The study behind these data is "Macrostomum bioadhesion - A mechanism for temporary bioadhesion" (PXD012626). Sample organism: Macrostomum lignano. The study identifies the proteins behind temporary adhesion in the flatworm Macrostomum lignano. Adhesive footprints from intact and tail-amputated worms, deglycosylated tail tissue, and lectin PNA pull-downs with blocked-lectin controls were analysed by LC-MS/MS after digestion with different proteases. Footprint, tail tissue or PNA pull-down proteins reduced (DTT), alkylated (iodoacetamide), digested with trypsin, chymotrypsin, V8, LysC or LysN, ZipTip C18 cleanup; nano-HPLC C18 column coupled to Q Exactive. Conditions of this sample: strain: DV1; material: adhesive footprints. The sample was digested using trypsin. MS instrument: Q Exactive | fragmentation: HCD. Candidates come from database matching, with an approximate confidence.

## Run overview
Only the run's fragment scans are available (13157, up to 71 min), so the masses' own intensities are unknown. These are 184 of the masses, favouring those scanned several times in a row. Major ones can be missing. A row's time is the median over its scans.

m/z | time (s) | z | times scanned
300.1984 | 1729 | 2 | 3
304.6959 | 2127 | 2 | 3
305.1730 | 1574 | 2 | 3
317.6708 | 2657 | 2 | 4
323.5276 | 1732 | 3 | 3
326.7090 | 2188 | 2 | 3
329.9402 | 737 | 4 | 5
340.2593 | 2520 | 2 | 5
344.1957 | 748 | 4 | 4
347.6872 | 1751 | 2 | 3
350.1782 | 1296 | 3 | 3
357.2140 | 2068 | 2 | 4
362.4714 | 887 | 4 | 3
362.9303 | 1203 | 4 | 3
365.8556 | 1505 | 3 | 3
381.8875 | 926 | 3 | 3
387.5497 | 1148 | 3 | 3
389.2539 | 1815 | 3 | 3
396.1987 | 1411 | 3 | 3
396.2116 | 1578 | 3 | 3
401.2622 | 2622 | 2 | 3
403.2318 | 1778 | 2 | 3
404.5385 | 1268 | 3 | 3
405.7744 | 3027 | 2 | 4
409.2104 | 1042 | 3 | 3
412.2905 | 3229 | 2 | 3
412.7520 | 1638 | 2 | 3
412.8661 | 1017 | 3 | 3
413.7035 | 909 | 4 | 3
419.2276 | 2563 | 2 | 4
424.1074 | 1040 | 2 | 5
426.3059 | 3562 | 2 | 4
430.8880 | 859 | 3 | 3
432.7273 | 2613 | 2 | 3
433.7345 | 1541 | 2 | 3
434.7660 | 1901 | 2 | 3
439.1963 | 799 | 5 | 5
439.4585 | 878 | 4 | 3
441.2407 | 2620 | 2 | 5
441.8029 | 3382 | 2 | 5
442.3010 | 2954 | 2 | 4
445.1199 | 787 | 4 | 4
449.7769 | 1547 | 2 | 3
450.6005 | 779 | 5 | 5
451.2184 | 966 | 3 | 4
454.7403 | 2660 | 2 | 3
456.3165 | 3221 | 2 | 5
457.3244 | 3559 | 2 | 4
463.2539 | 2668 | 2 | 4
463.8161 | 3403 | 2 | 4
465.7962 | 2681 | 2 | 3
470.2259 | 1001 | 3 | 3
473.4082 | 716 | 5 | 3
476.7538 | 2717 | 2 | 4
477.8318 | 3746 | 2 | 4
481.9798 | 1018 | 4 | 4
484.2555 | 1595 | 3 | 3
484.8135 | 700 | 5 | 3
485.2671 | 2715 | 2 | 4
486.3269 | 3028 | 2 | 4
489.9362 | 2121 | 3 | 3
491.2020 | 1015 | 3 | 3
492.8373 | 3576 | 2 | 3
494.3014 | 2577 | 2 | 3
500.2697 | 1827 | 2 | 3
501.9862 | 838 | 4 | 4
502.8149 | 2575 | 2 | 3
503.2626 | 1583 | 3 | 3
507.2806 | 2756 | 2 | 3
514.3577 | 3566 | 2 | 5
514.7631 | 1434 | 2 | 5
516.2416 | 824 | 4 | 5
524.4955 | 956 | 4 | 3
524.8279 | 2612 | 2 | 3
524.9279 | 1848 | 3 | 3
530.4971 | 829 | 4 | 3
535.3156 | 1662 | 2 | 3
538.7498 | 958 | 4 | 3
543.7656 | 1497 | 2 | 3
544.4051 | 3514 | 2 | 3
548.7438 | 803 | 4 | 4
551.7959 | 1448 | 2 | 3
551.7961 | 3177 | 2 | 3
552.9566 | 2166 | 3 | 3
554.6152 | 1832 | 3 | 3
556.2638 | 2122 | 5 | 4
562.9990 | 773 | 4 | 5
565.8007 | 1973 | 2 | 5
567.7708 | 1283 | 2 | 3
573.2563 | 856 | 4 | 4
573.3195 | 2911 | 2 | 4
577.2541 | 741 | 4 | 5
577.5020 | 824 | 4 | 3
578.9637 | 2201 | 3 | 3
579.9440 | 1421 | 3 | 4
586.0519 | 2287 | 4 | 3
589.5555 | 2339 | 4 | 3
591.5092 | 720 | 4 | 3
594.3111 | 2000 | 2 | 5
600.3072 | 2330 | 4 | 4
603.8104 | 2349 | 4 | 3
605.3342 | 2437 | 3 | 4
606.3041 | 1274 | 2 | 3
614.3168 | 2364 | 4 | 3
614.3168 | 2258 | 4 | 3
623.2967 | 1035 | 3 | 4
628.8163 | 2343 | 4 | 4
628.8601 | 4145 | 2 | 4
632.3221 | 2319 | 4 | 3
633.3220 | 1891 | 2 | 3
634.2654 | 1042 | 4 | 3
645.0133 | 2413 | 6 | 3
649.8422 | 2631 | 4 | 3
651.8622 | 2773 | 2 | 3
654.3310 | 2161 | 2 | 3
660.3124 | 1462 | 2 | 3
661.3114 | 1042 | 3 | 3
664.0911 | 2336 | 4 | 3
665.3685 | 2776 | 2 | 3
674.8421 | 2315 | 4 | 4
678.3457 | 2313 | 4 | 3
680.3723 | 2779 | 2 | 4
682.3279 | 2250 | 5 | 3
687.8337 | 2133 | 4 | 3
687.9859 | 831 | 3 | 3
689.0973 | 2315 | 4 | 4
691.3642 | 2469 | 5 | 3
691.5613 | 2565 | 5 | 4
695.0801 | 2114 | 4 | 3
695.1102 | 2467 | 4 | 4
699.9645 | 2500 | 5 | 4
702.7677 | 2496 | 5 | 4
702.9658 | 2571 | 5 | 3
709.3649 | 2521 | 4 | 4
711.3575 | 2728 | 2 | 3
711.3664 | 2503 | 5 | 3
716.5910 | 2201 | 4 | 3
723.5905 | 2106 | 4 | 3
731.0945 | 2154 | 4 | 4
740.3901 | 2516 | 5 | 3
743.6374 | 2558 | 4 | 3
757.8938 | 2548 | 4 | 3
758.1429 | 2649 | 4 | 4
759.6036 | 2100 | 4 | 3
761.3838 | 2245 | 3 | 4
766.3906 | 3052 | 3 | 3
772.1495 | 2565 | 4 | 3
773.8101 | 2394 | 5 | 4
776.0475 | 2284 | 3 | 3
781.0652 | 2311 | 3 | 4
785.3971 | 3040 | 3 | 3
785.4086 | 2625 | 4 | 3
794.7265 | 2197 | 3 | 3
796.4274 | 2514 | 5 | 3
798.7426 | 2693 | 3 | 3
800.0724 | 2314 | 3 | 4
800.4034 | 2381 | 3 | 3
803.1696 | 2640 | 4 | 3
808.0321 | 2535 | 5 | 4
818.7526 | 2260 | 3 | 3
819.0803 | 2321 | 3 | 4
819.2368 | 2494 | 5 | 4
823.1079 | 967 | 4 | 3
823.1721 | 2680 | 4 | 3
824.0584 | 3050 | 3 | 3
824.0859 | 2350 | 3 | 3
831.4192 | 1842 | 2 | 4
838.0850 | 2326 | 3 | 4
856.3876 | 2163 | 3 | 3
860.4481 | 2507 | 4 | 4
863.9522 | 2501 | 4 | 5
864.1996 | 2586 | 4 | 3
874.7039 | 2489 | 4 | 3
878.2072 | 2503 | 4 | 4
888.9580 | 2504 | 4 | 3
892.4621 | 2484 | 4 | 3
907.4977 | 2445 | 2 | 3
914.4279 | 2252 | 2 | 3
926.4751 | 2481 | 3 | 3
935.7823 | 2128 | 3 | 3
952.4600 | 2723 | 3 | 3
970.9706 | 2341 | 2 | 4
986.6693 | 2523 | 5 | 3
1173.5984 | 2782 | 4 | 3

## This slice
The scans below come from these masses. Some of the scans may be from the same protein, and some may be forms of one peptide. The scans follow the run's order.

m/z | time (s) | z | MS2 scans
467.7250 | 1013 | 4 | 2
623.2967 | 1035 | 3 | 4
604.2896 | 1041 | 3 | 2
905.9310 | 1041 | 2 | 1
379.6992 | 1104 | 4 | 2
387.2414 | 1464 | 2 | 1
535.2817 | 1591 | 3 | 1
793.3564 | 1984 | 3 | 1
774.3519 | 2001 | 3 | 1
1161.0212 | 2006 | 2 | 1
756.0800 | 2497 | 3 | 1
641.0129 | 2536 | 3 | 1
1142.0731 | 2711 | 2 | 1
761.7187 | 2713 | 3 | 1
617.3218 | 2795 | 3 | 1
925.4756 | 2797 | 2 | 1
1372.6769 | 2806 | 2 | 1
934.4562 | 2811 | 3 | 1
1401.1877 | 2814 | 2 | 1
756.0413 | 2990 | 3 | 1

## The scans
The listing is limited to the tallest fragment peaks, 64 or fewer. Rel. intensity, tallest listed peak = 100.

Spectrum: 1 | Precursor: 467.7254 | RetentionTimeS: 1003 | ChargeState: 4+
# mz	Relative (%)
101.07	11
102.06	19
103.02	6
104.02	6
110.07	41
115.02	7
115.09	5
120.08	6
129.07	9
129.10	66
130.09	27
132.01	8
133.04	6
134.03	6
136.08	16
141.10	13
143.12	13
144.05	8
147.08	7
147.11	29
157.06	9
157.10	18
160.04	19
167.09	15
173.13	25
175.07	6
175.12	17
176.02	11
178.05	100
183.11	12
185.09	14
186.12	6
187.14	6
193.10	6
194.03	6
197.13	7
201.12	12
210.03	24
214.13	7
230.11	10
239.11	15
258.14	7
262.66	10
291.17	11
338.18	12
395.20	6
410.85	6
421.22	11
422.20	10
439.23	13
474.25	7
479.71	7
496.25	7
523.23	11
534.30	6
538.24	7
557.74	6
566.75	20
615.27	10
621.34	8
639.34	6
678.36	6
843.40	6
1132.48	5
Matched peaks:
147.11 y1
843.40 y7
422.20 y7++
479.71 y8++
523.23 y9++
1132.48 y10
566.75 y10++
615.27 y11++
201.12 b2
338.18 b3
439.23 b4
639.34 b6
129.10 y1-H2O
130.09 y1-NH3
258.14 y2-H2O
557.74 y10-H2O++
183.11 b2-H2O
421.22 b4-H2O
534.30 b5-H2O
621.34 b6-H2O
173.13 a2
101.07 immonium Q
102.06 immonium E
110.07 immonium H
What it could be:
1. TVHTLSPSSDSQH(cam)GTEK [0.90]
Protein: VWFD domain-containing protein (BOX15_Mlig008746g5, A0A267G4B8)

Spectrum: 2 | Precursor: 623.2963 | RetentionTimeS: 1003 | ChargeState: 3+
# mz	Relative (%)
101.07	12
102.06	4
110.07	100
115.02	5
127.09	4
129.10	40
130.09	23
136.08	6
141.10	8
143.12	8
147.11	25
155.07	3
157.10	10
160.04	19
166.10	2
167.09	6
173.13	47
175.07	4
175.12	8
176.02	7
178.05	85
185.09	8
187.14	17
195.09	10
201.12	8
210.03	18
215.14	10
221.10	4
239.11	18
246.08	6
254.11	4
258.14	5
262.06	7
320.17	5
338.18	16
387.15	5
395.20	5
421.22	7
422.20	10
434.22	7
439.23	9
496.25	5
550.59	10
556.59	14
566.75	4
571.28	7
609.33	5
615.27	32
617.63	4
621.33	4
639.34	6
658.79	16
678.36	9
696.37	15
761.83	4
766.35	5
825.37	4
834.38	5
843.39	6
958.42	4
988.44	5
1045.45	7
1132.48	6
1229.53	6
Same neutral mass as scan 1, at another charge and at about the same time. Shared peaks include scan 1's b4, b6, y1, y7, y7++, y10, y10++ and y11++.
Matched peaks:
147.11 y1
434.22 y4
843.39 y7
422.20 y7++
958.42 y8
1045.45 y9
1132.48 y10
566.75 y10++
1229.53 y11
615.27 y11++
658.79 y12++
834.38 y15++
556.59 y15+++
201.12 b2
338.18 b3
439.23 b4
639.34 b6
320.17 b6++
129.10 y1-H2O
130.09 y1-NH3
258.14 y2-H2O
421.22 b4-H2O
621.33 b6-H2O
173.13 a2
617.63 prec-NH3+++
157.10 internal SP-CO
175.07 internal SS
185.09 internal SP
187.14 internal TL-CO
215.14 internal TL
221.10 internal HT-H2O
239.11 internal HT
387.15 internal PSSD
101.07 immonium Q
102.06 immonium E
110.07 immonium H
What it could be:
1. TVHTLSPSSDSQH(cam)GTEK [0.60]
2. none of these [0.40]
Protein: VWFD domain-containing protein (BOX15_Mlig008746g5, A0A267G4B8), if the peptide is right

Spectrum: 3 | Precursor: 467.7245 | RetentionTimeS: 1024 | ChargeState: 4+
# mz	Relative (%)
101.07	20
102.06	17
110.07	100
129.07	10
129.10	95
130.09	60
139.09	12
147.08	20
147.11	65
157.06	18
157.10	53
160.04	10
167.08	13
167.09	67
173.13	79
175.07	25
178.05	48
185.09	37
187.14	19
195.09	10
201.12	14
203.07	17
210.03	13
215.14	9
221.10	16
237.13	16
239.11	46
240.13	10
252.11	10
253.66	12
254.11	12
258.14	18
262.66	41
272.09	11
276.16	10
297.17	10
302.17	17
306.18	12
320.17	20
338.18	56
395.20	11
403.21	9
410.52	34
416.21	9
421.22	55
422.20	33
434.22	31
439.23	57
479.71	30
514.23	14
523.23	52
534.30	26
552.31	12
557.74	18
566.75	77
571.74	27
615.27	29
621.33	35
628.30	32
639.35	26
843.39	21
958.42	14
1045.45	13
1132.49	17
The same precursor as scan 1 and at about the same time. The peaks in common include scan 1's y1, y7, y7++, y8++, y9++, y10, y10++ and y11++.
Matched peaks:
147.11 y1
276.16 y2
434.22 y4
628.30 y5
843.39 y7
422.20 y7++
958.42 y8
479.71 y8++
1045.45 y9
523.23 y9++
1132.49 y10
566.75 y10++
615.27 y11++
410.52 y11+++
201.12 b2
338.18 b3
439.23 b4
552.31 b5
639.35 b6
320.17 b6++
129.10 y1-H2O
130.09 y1-NH3
258.14 y2-H2O
416.21 y4-H2O
514.23 y9-H2O++
557.74 y10-H2O++
421.22 b4-H2O
534.30 b5-H2O
621.33 b6-H2O
173.13 a2
147.08 internal SS-CO
157.06 internal SS-H2O
157.10 internal SP-CO
167.08 internal SP-H2O
175.07 internal SS
185.09 internal SP
187.14 internal TL-CO
203.07 internal SD
215.14 internal TL
221.10 internal HT-H2O
237.13 internal VH
239.11 internal HT
252.11 internal H(cam)G
101.07 immonium Q
102.06 immonium E
110.07 immonium H
What it could be:
1. TVHTLSPSSDSQH(cam)GTEK [0.75]
2. none of these [0.25]
Protein: VWFD domain-containing protein (BOX15_Mlig008746g5, A0A267G4B8), if the peptide is right

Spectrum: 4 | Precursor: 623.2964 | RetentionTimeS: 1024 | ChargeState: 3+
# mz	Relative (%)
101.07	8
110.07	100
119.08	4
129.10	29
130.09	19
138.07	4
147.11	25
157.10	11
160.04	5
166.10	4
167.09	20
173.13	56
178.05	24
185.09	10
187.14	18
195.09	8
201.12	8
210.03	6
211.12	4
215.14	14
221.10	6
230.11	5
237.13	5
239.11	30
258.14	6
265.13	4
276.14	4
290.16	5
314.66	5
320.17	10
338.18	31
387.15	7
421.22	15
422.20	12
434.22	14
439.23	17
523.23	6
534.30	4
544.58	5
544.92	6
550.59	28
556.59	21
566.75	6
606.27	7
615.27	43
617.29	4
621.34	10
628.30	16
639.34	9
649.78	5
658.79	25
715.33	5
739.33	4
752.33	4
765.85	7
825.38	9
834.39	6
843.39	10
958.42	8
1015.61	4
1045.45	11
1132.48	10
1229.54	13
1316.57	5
Same neutral mass as scan 1, in a different charge state and at about the same time. The peaks in common include that scan's b6, y1, y7, y7++, y9++, y10, y10++ and y11++.
Matched peaks:
147.11 y1
434.22 y4
628.30 y5
314.66 y5++
843.39 y7
422.20 y7++
958.42 y8
1045.45 y9
523.23 y9++
1132.48 y10
566.75 y10++
1229.54 y11
615.27 y11++
1316.57 y12
658.79 y12++
715.33 y13++
765.85 y14++
834.39 y15++
556.59 y15+++
201.12 b2
338.18 b3
439.23 b4
639.34 b6
129.10 y1-H2O
130.09 y1-NH3
258.14 y2-H2O
739.33 y6-NH3
825.38 y7-H2O
606.27 y11-H2O++
649.78 y12-H2O++
421.22 b4-H2O
534.30 b5-H2O
621.34 b6-H2O
173.13 a2
617.29 prec-H2O+++
157.10 internal SP-CO
185.09 internal SP
187.14 internal TL-CO
211.12 internal HT-CO
215.14 internal TL
221.10 internal HT-H2O
237.13 internal VH
239.11 internal HT
387.15 internal PSSD
101.07 immonium Q
110.07 immonium H
What it could be:
1. TVHTLSPSSDSQH(cam)GTEK [0.75]
2. none of these [0.25]
Protein: VWFD domain-containing protein (BOX15_Mlig008746g5, A0A267G4B8), if the peptide is right

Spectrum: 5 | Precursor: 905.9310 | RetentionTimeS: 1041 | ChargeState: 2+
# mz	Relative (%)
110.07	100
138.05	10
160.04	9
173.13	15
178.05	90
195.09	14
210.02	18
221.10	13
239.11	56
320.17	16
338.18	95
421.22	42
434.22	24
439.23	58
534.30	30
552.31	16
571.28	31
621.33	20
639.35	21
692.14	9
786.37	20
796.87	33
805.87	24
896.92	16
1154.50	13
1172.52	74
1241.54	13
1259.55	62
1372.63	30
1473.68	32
Against scan 1, this peptide measures about 57.03 Da lighter. The peaks in common include that scan's b3, b4 and b6. Shifted by that mass: scan 1's y7 to 786.37.
Matched peaks:
434.22 y4
571.28 y5
786.37 y7
1172.52 y11
1259.55 y12
1372.63 y13
1473.68 y14
805.87 y15++
338.18 b3
439.23 b4
552.31 b5
639.35 b6
1154.50 y11-H2O
1241.54 y12-H2O
796.87 y15-H2O++
320.17 b3-H2O
421.22 b4-H2O
534.30 b5-H2O
621.33 b6-H2O
173.13 a2
896.92 prec-H2O++
195.09 internal HG
221.10 internal HT-H2O
239.11 internal HT
110.07 immonium H
What it could be:
1. TVHTLSPSSDSQHGTEK [0.99]
Protein: VWFD domain-containing protein (BOX15_Mlig008746g5, A0A267G4B8)

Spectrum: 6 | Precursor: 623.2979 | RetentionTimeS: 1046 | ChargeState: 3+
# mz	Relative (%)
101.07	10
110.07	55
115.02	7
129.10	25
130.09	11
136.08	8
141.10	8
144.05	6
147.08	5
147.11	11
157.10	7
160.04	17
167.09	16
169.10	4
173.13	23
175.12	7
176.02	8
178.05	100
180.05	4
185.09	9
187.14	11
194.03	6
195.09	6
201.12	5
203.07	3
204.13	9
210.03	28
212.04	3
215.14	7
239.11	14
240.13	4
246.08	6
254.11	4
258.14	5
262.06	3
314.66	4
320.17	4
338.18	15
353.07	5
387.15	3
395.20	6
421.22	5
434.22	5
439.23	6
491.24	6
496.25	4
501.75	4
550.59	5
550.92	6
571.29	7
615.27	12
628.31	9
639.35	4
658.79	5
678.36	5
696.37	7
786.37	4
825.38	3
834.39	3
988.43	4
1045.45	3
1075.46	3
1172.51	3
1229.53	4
Matched peaks:
147.11 y1
434.22 y4
628.31 y5
314.66 y5++
1045.45 y9
1229.53 y11
615.27 y11++
658.79 y12++
834.39 y15++
201.12 b2
338.18 b3
439.23 b4
639.35 b6
129.10 y1-H2O
130.09 y1-NH3
258.14 y2-H2O
825.38 y7-H2O
421.22 b4-H2O
173.13 a2
387.15 internal PSSD
101.07 immonium Q
110.07 immonium H
What it could be:
1. TVHTLSPSSDSQH(cam)GTEK [0.45]
2. none of these [0.55]
Protein: VWFD domain-containing protein (BOX15_Mlig008746g5, A0A267G4B8), if the peptide is right

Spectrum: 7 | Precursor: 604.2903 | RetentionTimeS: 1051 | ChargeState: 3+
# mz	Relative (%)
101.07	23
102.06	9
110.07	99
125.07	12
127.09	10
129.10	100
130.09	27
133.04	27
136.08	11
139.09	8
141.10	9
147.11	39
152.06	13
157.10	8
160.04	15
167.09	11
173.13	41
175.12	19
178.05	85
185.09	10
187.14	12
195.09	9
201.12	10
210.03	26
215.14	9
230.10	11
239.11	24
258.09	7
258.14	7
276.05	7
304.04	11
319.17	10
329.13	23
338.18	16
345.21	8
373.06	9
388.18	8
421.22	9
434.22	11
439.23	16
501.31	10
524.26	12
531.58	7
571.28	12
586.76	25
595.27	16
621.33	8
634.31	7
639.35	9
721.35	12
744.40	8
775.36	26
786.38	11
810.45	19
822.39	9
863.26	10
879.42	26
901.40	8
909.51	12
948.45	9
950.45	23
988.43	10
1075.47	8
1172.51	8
Same neutral mass as scan 5, at another charge and at about the same time. Shared peaks include that scan's b3, b4, b6, y4, y5, y7 and y11.
Matched peaks:
147.11 y1
434.22 y4
571.28 y5
786.38 y7
901.40 y8
988.43 y9
1075.47 y10
1172.51 y11
586.76 y11++
201.12 b2
338.18 b3
439.23 b4
639.35 b6
129.10 y1-H2O
130.09 y1-NH3
258.14 y2-H2O
421.22 b4-H2O
621.33 b6-H2O
173.13 a2
101.07 immonium Q
102.06 immonium E
110.07 immonium H
What it could be:
1. TVHTLSPSSDSQHGTEK [0.99]
Protein: VWFD domain-containing protein (BOX15_Mlig008746g5, A0A267G4B8)

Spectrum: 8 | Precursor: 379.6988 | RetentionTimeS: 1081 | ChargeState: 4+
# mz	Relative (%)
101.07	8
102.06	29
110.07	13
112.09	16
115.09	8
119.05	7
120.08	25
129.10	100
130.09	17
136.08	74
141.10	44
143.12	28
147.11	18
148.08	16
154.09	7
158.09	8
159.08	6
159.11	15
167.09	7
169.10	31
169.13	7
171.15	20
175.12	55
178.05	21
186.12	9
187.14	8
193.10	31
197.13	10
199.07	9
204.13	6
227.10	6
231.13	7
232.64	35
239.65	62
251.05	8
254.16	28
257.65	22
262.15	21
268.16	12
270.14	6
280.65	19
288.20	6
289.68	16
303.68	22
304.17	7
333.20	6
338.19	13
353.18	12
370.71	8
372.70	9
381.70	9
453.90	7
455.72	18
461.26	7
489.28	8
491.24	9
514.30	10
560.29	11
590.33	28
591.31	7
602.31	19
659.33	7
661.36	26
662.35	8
Matched peaks:
175.12 y1
239.65 y3++
304.17 y4++
455.72 y7++
491.24 y8++
453.90 y11+++
232.64 b3++
268.16 b4++
303.68 b5++
158.09 y1-NH3
461.26 y3-NH3
231.13 y3-NH3++
338.19 b6-H2O++
381.70 b7-H2O++
102.06 immonium E
110.07 immonium H
112.09 immonium R-NH3
120.08 immonium F
What it could be:
1. RIH(cam)AASSEEFRR [0.40]
2. (cam)-RIHAASSEEFRR [0.35]
3. none of these [0.25]
The peaks do not settle the modification site.
Protein: VWFD domain-containing protein (BOX15_Mlig008746g5, A0A267G4B8), if the peptide is right

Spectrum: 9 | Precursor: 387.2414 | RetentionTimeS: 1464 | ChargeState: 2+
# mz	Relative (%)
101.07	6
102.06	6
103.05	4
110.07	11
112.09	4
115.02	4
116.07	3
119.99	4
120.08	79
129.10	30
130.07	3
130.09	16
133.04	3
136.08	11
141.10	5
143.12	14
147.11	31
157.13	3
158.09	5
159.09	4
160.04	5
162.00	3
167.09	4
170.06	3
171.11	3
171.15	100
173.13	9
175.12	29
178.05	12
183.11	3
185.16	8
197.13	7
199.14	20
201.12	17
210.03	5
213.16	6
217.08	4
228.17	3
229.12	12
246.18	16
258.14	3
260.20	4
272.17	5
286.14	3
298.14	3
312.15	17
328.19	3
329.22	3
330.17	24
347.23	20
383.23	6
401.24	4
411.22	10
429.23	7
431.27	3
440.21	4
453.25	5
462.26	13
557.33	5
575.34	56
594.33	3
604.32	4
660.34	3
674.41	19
Matched peaks:
147.11 y1
246.18 y2
347.23 y3
462.26 y4
575.34 y5
674.41 y6
199.14 b2
129.10 y1-H2O
130.09 y1-NH3
228.17 y2-H2O
329.22 y3-H2O
557.33 y5-H2O
171.15 a2
173.13 internal TV-CO
183.11 internal TV-H2O
185.16 internal VL-CO
201.12 internal TV
213.16 internal VL
217.08 internal DT
229.12 internal LD
312.15 internal LDT-H2O
328.19 internal VLD
330.17 internal LDT
429.23 internal VLDT
What it could be:
1. VVLDTVK [0.98]
Protein: VWFD domain-containing protein (BOX15_Mlig008746g5, A0A267G4B8)

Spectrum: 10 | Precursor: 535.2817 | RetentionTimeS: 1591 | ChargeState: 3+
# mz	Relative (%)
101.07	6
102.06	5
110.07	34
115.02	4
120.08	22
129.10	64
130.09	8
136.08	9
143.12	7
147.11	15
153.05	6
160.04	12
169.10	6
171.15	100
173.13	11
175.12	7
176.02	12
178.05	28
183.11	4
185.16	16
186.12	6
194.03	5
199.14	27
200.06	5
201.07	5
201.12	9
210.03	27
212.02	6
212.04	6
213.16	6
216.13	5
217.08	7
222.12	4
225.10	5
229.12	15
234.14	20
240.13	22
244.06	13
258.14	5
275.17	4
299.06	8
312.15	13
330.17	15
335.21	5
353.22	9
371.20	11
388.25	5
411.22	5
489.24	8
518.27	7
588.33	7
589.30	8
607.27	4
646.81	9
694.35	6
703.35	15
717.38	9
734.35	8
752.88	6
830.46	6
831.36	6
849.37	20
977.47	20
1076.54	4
Compared with scan 9, the neutral mass is about 830.36 Da heavier. The peaks in common include scan 9's b2 and y1. Moved by the same mass: that scan's y2 to 1076.54 (y9 here).
Matched peaks:
147.11 y1
234.14 y2
371.20 y3
518.27 y4
734.35 y6
849.37 y7
977.47 y8
489.24 y8++
1076.54 y9
589.30 y10++
646.81 y11++
703.35 y12++
752.88 y13++
199.14 b2
129.10 y1-H2O
130.09 y1-NH3
216.13 y2-H2O
831.36 y7-H2O
694.35 y12-H2O++
171.15 a2
173.13 internal TV-CO
183.11 internal TV-H2O
185.16 internal VL-CO
201.12 internal TV
213.16 internal VL
217.08 internal DT
225.10 internal HS
229.12 internal LD
312.15 internal LDT-H2O
330.17 internal LDT
102.06 immonium E
110.07 immonium H
120.08 immonium F
What it could be:
1. VVLDTVKDSEFHSK [0.99]
Protein: VWFD domain-containing protein (BOX15_Mlig008746g5, A0A267G4B8)

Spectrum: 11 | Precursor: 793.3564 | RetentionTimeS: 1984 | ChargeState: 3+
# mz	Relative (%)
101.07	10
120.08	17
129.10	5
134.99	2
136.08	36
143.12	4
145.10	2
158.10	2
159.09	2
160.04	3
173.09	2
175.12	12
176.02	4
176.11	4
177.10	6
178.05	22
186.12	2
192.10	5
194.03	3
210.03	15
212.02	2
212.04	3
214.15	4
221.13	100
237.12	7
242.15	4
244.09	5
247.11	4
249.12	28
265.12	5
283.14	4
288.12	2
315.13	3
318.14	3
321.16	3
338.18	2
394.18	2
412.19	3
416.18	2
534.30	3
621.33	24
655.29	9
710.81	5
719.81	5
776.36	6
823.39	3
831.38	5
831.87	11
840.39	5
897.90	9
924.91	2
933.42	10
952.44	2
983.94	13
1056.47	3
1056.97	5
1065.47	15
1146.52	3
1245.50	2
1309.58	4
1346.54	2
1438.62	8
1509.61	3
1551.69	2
Matched peaks:
175.12 y1
338.18 y2
534.30 y4
621.33 y5
823.39 y7
952.44 y8
1146.52 y9
1309.58 y10
655.29 y10++
1438.62 y11
719.81 y11++
1551.69 y12
776.36 y12++
840.39 y13++
897.90 y14++
933.42 y15++
983.94 y16++
1065.47 y17++
249.12 b2
412.19 b3
321.16 y2-NH3
710.81 y11-H2O++
831.38 y13-H2O++
831.87 y13-NH3++
924.91 y15-NH3++
1056.47 y17-H2O++
1056.97 y17-NH3++
394.18 b3-H2O
221.13 a2
145.10 internal TA-CO
173.09 internal TA
214.15 internal QI-CO
237.12 internal YT-CO
242.15 internal QI
244.09 internal DQ
247.11 internal YT-H2O
265.12 internal YT
288.12 internal TAD
315.13 internal ADQ
416.18 internal TADQ
101.07 immonium Q
120.08 immonium F
136.08 immonium Y
What it could be:
1. TFYTADQIEYH(cam)ESDSPVYR [0.90]
Protein: VWFD domain-containing protein (BOX15_Mlig008746g5, A0A267G4B8)

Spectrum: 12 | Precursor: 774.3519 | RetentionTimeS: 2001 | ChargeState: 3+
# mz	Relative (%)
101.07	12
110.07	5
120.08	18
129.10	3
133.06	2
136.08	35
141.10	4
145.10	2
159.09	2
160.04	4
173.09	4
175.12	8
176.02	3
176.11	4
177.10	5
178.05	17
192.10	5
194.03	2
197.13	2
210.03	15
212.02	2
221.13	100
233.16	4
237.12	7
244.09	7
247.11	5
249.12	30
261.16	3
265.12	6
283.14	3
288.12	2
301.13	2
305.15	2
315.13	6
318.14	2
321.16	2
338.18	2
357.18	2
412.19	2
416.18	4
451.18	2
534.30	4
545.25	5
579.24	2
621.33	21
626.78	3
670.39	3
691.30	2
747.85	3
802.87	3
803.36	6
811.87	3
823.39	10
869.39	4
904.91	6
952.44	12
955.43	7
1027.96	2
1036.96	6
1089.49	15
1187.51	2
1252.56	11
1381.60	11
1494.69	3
Against scan 11, this peptide measures about 57.01 Da lighter. Shared peaks include scan 11's b2, b3, y1, y2, y4, y5, y7 and y8. Moved by the same mass, divided by the ion's charge: that scan's y9 to 1089.49, y10 to 1252.56, y10++ to 626.78, y11 to 1381.60, y11++ to 691.30.
Matched peaks:
175.12 y1
338.18 y2
534.30 y4
621.33 y5
823.39 y7
952.44 y8
1089.49 y9
545.25 y9++
1252.56 y10
626.78 y10++
1381.60 y11
691.30 y11++
1494.69 y12
747.85 y12++
811.87 y13++
869.39 y14++
904.91 y15++
955.43 y16++
1036.96 y17++
249.12 b2
412.19 b3
321.16 y2-NH3
802.87 y13-H2O++
803.36 y13-NH3++
1027.96 y17-H2O++
221.13 a2
145.10 internal TA-CO
173.09 internal TA
197.13 internal PV
237.12 internal YT-CO
244.09 internal DQ
247.11 internal YT-H2O
265.12 internal YT
288.12 internal TAD
301.13 internal YH
315.13 internal ADQ
357.18 internal DQI
416.18 internal TADQ
451.18 internal YTAD
101.07 immonium Q
110.07 immonium H
120.08 immonium F
136.08 immonium Y
What it could be:
1. TFYTADQIEYHESDSPVYR [0.99]
Protein: VWFD domain-containing protein (BOX15_Mlig008746g5, A0A267G4B8)

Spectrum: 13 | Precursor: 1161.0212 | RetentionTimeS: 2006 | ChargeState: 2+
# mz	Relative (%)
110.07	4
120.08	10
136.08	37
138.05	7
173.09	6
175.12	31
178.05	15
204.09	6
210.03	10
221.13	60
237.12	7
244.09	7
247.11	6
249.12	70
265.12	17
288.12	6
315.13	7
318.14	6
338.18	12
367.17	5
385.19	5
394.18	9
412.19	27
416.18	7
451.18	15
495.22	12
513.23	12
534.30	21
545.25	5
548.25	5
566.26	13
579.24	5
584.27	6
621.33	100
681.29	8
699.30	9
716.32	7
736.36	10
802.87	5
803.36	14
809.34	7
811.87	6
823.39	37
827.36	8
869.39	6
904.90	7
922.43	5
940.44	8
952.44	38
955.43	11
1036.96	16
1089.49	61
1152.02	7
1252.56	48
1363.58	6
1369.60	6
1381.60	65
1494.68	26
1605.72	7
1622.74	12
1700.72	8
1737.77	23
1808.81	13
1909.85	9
Same neutral mass as scan 12, in a different charge state and at about the same time. Shared peaks include that scan's y10, y11, y12, y13++, y14++, y15++, y16++ and y17++.
Matched peaks:
175.12 y1
338.18 y2
534.30 y4
621.33 y5
736.36 y6
823.39 y7
952.44 y8
1089.49 y9
545.25 y9++
1252.56 y10
1381.60 y11
1494.68 y12
1622.74 y13
811.87 y13++
1737.77 y14
869.39 y14++
1808.81 y15
904.90 y15++
1909.85 y16
955.43 y16++
1036.96 y17++
249.12 b2
412.19 b3
513.23 b4
584.27 b5
699.30 b6
827.36 b7
940.44 b8
1369.60 b11
1700.72 b14
1363.58 y11-H2O
1605.72 y13-NH3
802.87 y13-H2O++
803.36 y13-NH3++
394.18 b3-H2O
495.22 b4-H2O
566.26 b5-H2O
681.29 b6-H2O
809.34 b7-H2O
922.43 b8-H2O
221.13 a2
1152.02 prec-H2O++
173.09 internal TA
237.12 internal YT-CO
244.09 internal DQ
247.11 internal YT-H2O
265.12 internal YT
288.12 internal TAD
315.13 internal ADQ
416.18 internal TADQ
451.18 internal YTAD
110.07 immonium H
120.08 immonium F
136.08 immonium Y
What it could be:
1. TFYTADQIEYHESDSPVYR [0.99]
Protein: VWFD domain-containing protein (BOX15_Mlig008746g5, A0A267G4B8)

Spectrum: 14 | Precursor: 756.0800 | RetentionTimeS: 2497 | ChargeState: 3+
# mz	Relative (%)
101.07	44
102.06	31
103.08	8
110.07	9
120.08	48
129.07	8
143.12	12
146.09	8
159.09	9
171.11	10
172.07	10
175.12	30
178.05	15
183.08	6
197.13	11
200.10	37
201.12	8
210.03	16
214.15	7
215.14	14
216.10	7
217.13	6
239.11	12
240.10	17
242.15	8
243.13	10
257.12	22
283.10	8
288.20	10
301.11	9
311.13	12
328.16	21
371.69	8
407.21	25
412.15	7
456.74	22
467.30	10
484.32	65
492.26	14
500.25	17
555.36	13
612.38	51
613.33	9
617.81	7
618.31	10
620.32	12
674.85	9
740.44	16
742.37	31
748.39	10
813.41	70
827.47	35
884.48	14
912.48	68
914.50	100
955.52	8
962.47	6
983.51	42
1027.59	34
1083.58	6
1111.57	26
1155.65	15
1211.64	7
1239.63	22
Matched peaks:
175.12 y1
288.20 y2
484.32 y4
555.36 y5
612.38 y6
740.44 y7
827.47 y8
914.50 y9
1027.59 y10
1155.65 y11
500.25 b4
613.33 b5
742.37 b6
371.69 b6++
813.41 b7
407.21 b7++
912.48 b8
456.74 b8++
983.51 b9
492.26 b9++
1111.57 b10
1239.63 b11
620.32 b11++
467.30 y4-NH3
120.08 b2-NH3++
884.48 a8
955.52 a9
1083.58 a10
1211.64 a11
129.07 internal GA
143.12 internal AV-CO
171.11 internal AV
197.13 internal PV
200.10 internal AQ
201.12 internal IS
214.15 internal QI-CO
215.14 internal IE-CO
216.10 internal SQ
242.15 internal QI
243.13 internal IE
257.12 internal QQ
328.16 internal AQQ
101.07 immonium Q
102.06 immonium E
What it could be:
1. RVEDIEAVAQQISSQGAPVLR [0.90]
Protein: VWFD domain-containing protein (BOX15_Mlig008746g5, A0A267G4B8)

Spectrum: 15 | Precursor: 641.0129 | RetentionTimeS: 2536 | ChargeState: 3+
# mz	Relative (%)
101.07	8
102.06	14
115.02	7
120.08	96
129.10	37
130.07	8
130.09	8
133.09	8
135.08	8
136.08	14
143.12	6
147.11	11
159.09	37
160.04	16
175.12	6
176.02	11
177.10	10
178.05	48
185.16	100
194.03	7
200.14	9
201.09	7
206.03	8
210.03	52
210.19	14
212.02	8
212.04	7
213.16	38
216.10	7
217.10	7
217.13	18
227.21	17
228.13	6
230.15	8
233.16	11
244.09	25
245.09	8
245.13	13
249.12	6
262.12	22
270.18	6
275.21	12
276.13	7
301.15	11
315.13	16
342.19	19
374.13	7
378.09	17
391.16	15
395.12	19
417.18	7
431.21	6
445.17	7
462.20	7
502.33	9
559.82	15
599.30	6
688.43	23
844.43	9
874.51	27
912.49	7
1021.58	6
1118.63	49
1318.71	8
Matched peaks:
147.11 y1
275.21 y2
502.33 y4
688.43 y6
874.51 y7
1021.58 y8
1118.63 y9
559.82 y9++
1318.71 y11
213.16 b2
129.10 y1-H2O
130.09 y1-NH3
185.16 a2
200.14 internal NI-CO
201.09 internal EA
216.10 internal NE-CO
217.13 internal PF-CO
228.13 internal NI
244.09 internal NE
245.13 internal PF
262.12 internal FN
301.15 internal SVN
315.13 internal NEA
391.16 internal FNE
431.21 internal PFW
462.20 internal FNEA
102.06 immonium E
120.08 immonium F
159.09 immonium W
What it could be:
1. VLFNEAEPFWSVNIKK [0.99]
Protein: VWFD domain-containing protein (BOX15_Mlig008746g5, A0A267G4B8)

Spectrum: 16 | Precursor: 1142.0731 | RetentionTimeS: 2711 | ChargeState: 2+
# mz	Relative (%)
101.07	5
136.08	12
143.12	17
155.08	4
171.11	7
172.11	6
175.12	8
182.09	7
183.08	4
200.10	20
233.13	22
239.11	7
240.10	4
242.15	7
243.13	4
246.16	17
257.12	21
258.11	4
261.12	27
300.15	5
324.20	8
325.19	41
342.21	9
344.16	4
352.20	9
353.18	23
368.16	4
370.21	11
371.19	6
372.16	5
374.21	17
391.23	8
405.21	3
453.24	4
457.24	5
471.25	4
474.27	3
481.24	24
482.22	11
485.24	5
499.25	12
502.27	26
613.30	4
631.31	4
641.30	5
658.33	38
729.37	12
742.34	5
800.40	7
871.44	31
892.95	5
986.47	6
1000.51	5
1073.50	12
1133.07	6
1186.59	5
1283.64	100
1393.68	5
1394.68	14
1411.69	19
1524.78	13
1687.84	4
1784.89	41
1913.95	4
Matched peaks:
175.12 y1
246.16 y2
658.33 y5
729.37 y6
800.40 y7
871.44 y8
986.47 y9
1073.50 y10
1186.59 y11
1283.64 y12
1411.69 y13
1524.78 y14
1687.84 y15
1784.89 y16
892.95 y16++
1913.95 y17
200.10 b2
257.12 b3
370.21 b4
499.25 b5
1000.51 b9
641.30 y5-NH3
1393.68 y13-H2O
182.09 b2-H2O
183.08 b2-NH3
239.11 b3-H2O
240.10 b3-NH3
352.20 b4-H2O
353.18 b4-NH3
481.24 b5-H2O
482.22 b5-NH3
742.34 b7-NH3
101.07 a1
172.11 a2
342.21 a4
471.25 a5
1133.07 prec-H2O++
143.12 internal GI-CO
171.11 internal GI
233.13 internal PY-CO
242.15 internal LQ
243.13 internal IE
258.11 internal DAA
261.12 internal PY
300.15 internal GIE
371.19 internal AGIE
374.21 internal PYL
405.21 internal YLQ
502.27 internal PYLQ
136.08 immonium Y
What it could be:
1. QAGIEPYLQPLSDAAAPWEAR [0.99]
Protein: VWFD domain-containing protein (BOX15_Mlig008746g5, A0A267G4B8)

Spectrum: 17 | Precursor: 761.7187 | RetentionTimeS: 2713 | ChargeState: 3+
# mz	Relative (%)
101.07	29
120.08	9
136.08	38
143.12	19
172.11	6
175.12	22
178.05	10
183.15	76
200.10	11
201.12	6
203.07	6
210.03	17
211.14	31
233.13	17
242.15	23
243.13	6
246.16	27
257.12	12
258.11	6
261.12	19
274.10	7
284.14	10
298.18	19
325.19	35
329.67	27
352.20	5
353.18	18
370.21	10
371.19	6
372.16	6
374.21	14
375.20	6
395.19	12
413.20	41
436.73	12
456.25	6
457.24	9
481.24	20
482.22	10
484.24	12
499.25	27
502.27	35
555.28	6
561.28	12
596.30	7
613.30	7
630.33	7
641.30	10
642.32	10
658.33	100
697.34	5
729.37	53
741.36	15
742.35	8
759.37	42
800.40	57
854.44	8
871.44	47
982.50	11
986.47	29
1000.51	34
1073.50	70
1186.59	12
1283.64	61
The same neutral mass as scan 16, at another charge and at about the same time. The peaks in common include scan 16's y5, y6, y7, y8, y9, y10, y11 and y12.
Matched peaks:
175.12 y1
246.16 y2
375.20 y3
561.28 y4
658.33 y5
329.67 y5++
729.37 y6
800.40 y7
871.44 y8
986.47 y9
1073.50 y10
1186.59 y11
1283.64 y12
642.32 y12++
200.10 b2
257.12 b3
370.21 b4
499.25 b5
596.30 b6
759.37 b7
1000.51 b9
641.30 y5-NH3
697.34 y13-H2O++
352.20 b4-H2O
353.18 b4-NH3
481.24 b5-H2O
482.22 b5-NH3
741.36 b7-H2O
742.35 b7-NH3
854.44 b8-H2O
982.50 b9-H2O
101.07 a1
172.11 a2
183.15 internal PL-CO
201.12 internal LS
203.07 internal SD
211.14 internal PL
233.13 internal PY-CO
242.15 internal LQ
243.13 internal IE
258.11 internal DAA
261.12 internal PY
274.10 internal SDA
284.14 internal PW
298.18 internal PLS
371.19 internal AGIE
374.21 internal PYL
413.20 internal PLSD
484.24 internal PLSDA
502.27 internal PYLQ
555.28 internal PLSDAA
136.08 immonium Y
What it could be:
1. QAGIEPYLQPLSDAAAPWEAR [0.99]
Protein: VWFD domain-containing protein (BOX15_Mlig008746g5, A0A267G4B8)

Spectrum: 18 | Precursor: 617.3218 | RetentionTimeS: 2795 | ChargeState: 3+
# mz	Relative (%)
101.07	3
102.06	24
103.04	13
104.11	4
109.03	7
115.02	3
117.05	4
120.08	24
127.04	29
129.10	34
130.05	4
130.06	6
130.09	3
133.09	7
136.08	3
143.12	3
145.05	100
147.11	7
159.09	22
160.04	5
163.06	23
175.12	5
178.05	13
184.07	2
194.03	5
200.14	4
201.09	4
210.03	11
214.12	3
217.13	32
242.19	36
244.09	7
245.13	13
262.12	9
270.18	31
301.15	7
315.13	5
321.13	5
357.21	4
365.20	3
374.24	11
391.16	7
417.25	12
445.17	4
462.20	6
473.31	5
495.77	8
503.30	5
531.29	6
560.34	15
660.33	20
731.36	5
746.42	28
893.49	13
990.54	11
Matched peaks:
147.11 y1
374.24 y3
473.31 y4
560.34 y5
746.42 y6
893.49 y7
990.54 y8
495.77 y8++
270.18 b2
417.25 b3
531.29 b4
660.33 b5
731.36 b6
130.09 y1-NH3
357.21 y3-NH3
365.20 y6-NH3++
129.10 a1
242.19 a2
201.09 internal EA
214.12 internal VN
217.13 internal PF-CO
244.09 internal NE
245.13 internal PF
262.12 internal FN
301.15 internal SVN
315.13 internal NEA
391.16 internal FNE
462.20 internal FNEA
102.06 immonium E
120.08 immonium F
159.09 immonium W
What it could be:
1. (cam)-VLFNEAEPFWSVNIK [0.75]
2. none of these [0.25]
Protein: VWFD domain-containing protein (BOX15_Mlig008746g5, A0A267G4B8), if the peptide is right

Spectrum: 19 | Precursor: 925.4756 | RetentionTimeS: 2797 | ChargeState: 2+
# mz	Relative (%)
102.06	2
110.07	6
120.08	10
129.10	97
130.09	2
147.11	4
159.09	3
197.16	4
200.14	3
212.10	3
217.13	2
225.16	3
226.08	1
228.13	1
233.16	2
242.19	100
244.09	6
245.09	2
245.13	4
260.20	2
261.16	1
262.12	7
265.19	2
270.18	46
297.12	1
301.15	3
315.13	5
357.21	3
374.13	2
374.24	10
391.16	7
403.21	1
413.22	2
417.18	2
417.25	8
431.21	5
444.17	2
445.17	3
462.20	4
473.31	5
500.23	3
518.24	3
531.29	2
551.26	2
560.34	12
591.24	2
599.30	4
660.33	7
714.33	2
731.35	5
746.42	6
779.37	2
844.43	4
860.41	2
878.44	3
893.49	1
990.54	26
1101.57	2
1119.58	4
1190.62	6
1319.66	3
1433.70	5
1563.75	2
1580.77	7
Matched peaks:
147.11 y1
260.20 y2
374.24 y3
473.31 y4
560.34 y5
746.42 y6
893.49 y7
990.54 y8
1119.58 y9
1190.62 y10
1319.66 y11
1433.70 y12
1580.77 y13
270.18 b2
417.25 b3
531.29 b4
660.33 b5
860.41 b7
130.09 y1-NH3
357.21 y3-NH3
1101.57 y9-H2O
1563.75 y13-NH3
129.10 a1
242.19 a2
200.14 internal NI-CO
217.13 internal PF-CO
226.08 internal NE-H2O
228.13 internal NI
233.16 internal LF-CO
244.09 internal NE
245.13 internal PF
261.16 internal LF
262.12 internal FN
297.12 internal NEA-H2O
301.15 internal SVN
315.13 internal NEA
391.16 internal FNE
431.21 internal PFW
444.17 internal NEAE
462.20 internal FNEA
518.24 internal PFWS
731.35 internal PFWSVN
102.06 immonium E
120.08 immonium F
159.09 immonium W
What it could be:
1. (cam)-VLFNEAEPFWSVNIK [0.70]
2. none of these [0.30]
Protein: VWFD domain-containing protein (BOX15_Mlig008746g5, A0A267G4B8), if the peptide is right

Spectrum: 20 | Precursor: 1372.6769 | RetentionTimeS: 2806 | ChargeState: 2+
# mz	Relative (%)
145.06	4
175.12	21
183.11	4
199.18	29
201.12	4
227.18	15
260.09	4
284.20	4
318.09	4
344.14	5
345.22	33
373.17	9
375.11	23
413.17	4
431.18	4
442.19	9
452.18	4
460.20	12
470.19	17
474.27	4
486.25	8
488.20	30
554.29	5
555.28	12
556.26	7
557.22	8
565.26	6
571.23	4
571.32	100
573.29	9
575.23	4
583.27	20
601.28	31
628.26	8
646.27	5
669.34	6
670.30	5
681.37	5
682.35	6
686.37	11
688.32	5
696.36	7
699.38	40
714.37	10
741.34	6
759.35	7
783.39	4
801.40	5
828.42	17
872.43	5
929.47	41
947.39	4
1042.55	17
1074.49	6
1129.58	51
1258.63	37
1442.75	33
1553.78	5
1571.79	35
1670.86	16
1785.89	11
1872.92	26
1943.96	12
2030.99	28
Matched peaks:
175.12 y1
345.22 y3
474.27 y4
571.32 y5
699.38 y6
828.42 y7
929.47 y8
1042.55 y9
1129.58 y10
1258.63 y11
1442.75 y13
1571.79 y14
1670.86 y15
1785.89 y16
1872.92 y17
1943.96 y18
2030.99 y19
227.18 b2
284.20 b3
486.25 b5
601.28 b6
714.37 b7
801.40 b8
872.43 b9
1074.49 b11
554.29 y5-NH3
681.37 y6-H2O
682.35 y6-NH3
1553.78 y14-H2O
583.27 b6-H2O
696.36 b7-H2O
783.39 b8-H2O
199.18 a2
573.29 a6
686.37 a7
145.06 internal GS
183.11 internal IS-H2O
201.12 internal IS
260.09 internal GSD
318.09 internal SDD
344.14 internal DDI
373.17 internal IGSD
375.11 internal GSDD
431.18 internal SDDI
What it could be:
1. LIGSDDISASDVEALESLTEQPEGLR [0.99]
Protein: VWFD domain-containing protein (BOX15_Mlig008746g5, A0A267G4B8)

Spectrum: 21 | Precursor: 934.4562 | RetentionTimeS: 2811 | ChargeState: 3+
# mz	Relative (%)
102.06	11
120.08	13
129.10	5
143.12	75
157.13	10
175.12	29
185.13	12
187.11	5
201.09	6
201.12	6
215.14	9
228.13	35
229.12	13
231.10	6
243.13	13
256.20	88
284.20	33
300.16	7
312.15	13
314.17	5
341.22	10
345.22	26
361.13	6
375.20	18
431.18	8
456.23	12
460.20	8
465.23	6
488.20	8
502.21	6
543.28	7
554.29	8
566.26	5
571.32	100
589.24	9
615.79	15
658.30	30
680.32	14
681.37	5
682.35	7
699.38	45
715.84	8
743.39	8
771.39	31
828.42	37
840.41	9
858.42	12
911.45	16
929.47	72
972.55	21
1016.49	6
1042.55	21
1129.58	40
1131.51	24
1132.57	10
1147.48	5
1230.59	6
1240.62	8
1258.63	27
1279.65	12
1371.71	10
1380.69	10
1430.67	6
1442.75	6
Matched peaks:
175.12 y1
345.22 y3
571.32 y5
699.38 y6
828.42 y7
465.23 y8++
1042.55 y9
1129.58 y10
1258.63 y11
1371.71 y12
1442.75 y13
284.20 b2
341.22 b3
543.28 b5
658.30 b6
771.39 b7
858.42 b8
1016.49 b10
1131.51 b11
1230.59 b12
1430.67 b14
554.29 y5-NH3
681.37 y6-H2O
682.35 y6-NH3
1240.62 y11-H2O
840.41 b8-H2O
911.45 b9-H2O
143.12 a1
256.20 a2
743.39 a7
157.13 internal AL-CO
185.13 internal AL
201.09 internal EA
201.12 internal IS
215.14 internal LT
229.12 internal DI
231.10 internal TE
243.13 internal LE
300.16 internal VEA
314.17 internal EAL
361.13 internal SASD
431.18 internal SDDI
102.06 immonium E
What it could be:
1. (cam)-LIGSDDISASDVEALESLTEQPEGLR [0.45]
2. none of these [0.55]
Protein: VWFD domain-containing protein (BOX15_Mlig008746g5, A0A267G4B8), if the peptide is right

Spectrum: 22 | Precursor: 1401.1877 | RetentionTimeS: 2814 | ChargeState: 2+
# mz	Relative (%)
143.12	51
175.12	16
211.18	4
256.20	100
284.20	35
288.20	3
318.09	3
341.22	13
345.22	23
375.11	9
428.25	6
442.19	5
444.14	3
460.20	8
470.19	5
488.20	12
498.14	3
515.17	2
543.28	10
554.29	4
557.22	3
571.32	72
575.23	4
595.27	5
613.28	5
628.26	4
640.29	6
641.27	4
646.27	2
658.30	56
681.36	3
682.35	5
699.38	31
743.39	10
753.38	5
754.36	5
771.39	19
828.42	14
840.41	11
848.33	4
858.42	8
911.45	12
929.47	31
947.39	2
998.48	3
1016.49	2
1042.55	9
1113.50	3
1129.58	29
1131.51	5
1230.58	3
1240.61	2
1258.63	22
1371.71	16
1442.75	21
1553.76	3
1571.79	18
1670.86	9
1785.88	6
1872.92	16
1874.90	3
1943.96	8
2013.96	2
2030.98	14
Compared with scan 20, this peptide measures about 57.02 Da heavier. Recurring here: scan 20's y10, y11, y13, y14, y15, y16, y18 and y19. Moved by the same mass: scan 20's b2 to 284.20, b3 to 341.22, b5 to 543.28, b6 to 658.30, b7 to 771.39.
Matched peaks:
175.12 y1
288.20 y2
345.22 y3
571.32 y5
699.38 y6
828.42 y7
1042.55 y9
1129.58 y10
1258.63 y11
1371.71 y12
1442.75 y13
1571.79 y14
1670.86 y15
1785.88 y16
1943.96 y18
2030.98 y19
284.20 b2
341.22 b3
428.25 b4
543.28 b5
658.30 b6
771.39 b7
858.42 b8
1016.49 b10
1131.51 b11
1230.58 b12
1872.92 b18
554.29 y5-NH3
681.36 y6-H2O
682.35 y6-NH3
1240.61 y11-H2O
2013.96 y19-NH3
640.29 b6-H2O
753.38 b7-H2O
840.41 b8-H2O
911.45 b9-H2O
998.48 b10-H2O
1113.50 b11-H2O
143.12 a1
256.20 a2
743.39 a7
318.09 internal SDD
375.11 internal GSDD
What it could be:
1. (cam)-LIGSDDISASDVEALESLTEQPEGLR [0.70]
2. none of these [0.30]
Protein: VWFD domain-containing protein (BOX15_Mlig008746g5, A0A267G4B8), if the peptide is right

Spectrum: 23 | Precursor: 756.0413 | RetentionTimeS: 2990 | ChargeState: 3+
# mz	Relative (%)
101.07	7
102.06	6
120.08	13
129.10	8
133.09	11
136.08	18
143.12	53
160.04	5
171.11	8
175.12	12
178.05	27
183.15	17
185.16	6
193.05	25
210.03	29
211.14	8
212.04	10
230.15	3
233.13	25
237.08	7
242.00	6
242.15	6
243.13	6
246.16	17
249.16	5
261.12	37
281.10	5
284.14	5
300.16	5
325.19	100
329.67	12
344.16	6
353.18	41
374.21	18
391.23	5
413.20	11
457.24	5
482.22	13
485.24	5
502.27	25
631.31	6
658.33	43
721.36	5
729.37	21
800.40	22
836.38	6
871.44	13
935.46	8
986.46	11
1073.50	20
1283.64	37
Relative to scan 16, the neutral mass is about 17.03 Da lighter. Shared peaks include scan 16's y2, y5, y6, y7, y8, y9, y10 and y12. Shifted by that mass: that scan's b4 to 353.18, b5 to 482.22.
Matched peaks:
175.12 y1
246.16 y2
658.33 y5
329.67 y5++
729.37 y6
800.40 y7
871.44 y8
986.46 y9
1073.50 y10
1283.64 y12
353.18 b4
482.22 b5
325.19 a4
242.15 internal AGI
300.16 internal GIE
374.21 internal PYL
413.20 internal PLSD
502.27 internal PYLQ
101.07 immonium Q
102.06 immonium E
136.08 immonium Y
What it could be:
1. (pyro)-QAGIEPYLQPLSDAAAPWEAR [0.99]
Protein: VWFD domain-containing protein (BOX15_Mlig008746g5, A0A267G4B8)

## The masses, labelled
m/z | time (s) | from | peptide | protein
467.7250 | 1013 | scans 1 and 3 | TVHTLSPSSDSQH(cam)GTEK | VWFD domain-containing protein (A0A267G4B8)
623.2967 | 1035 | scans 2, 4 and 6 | TVHTLSPSSDSQH(cam)GTEK (uncertain) | VWFD domain-containing protein (A0A267G4B8), if the peptide is right
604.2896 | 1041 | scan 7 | TVHTLSPSSDSQHGTEK | VWFD domain-containing protein (A0A267G4B8)
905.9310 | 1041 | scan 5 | TVHTLSPSSDSQHGTEK | VWFD domain-containing protein (A0A267G4B8)
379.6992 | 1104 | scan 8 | RIH(cam)AASSEEFRR (only a guess) | VWFD domain-containing protein (A0A267G4B8), if the peptide is right
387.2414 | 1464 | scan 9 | VVLDTVK | VWFD domain-containing protein (A0A267G4B8)
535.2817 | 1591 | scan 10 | VVLDTVKDSEFHSK | VWFD domain-containing protein (A0A267G4B8)
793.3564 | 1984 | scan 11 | TFYTADQIEYH(cam)ESDSPVYR | VWFD domain-containing protein (A0A267G4B8)
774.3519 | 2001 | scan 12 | TFYTADQIEYHESDSPVYR | VWFD domain-containing protein (A0A267G4B8)
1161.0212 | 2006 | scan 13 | TFYTADQIEYHESDSPVYR | VWFD domain-containing protein (A0A267G4B8)
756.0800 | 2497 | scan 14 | RVEDIEAVAQQISSQGAPVLR | VWFD domain-containing protein (A0A267G4B8)
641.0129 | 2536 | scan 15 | VLFNEAEPFWSVNIKK | VWFD domain-containing protein (A0A267G4B8)
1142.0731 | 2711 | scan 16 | QAGIEPYLQPLSDAAAPWEAR | VWFD domain-containing protein (A0A267G4B8)
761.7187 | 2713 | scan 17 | QAGIEPYLQPLSDAAAPWEAR | VWFD domain-containing protein (A0A267G4B8)
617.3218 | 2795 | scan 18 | (cam)-VLFNEAEPFWSVNIK (uncertain) | VWFD domain-containing protein (A0A267G4B8), if the peptide is right
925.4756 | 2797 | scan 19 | (cam)-VLFNEAEPFWSVNIK (uncertain) | VWFD domain-containing protein (A0A267G4B8), if the peptide is right
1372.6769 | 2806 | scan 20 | LIGSDDISASDVEALESLTEQPEGLR | VWFD domain-containing protein (A0A267G4B8)
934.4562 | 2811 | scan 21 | (cam)-LIGSDDISASDVEALESLTEQPEGLR (only a guess) | VWFD domain-containing protein (A0A267G4B8), if the peptide is right
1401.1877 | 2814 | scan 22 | (cam)-LIGSDDISASDVEALESLTEQPEGLR (uncertain) | VWFD domain-containing protein (A0A267G4B8), if the peptide is right
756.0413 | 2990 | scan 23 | (pyro)-QAGIEPYLQPLSDAAAPWEAR | VWFD domain-containing protein (A0A267G4B8)

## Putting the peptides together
- Scans 1, 5, 7, 9, 10, 11, 12, 13, 14, 15, 16, 17, 20 and 23: 8 peptides of VWFD domain-containing protein (BOX15_Mlig008746g5, A0A267G4B8). These scans cover residues 200-215, 254-272, 346-362, 371-396, 449-469, 538-551 and 579-599 of its 2152 residues. Scans 2, 3, 4, 6, 8, 18, 19, 21 and 22 may belong here too.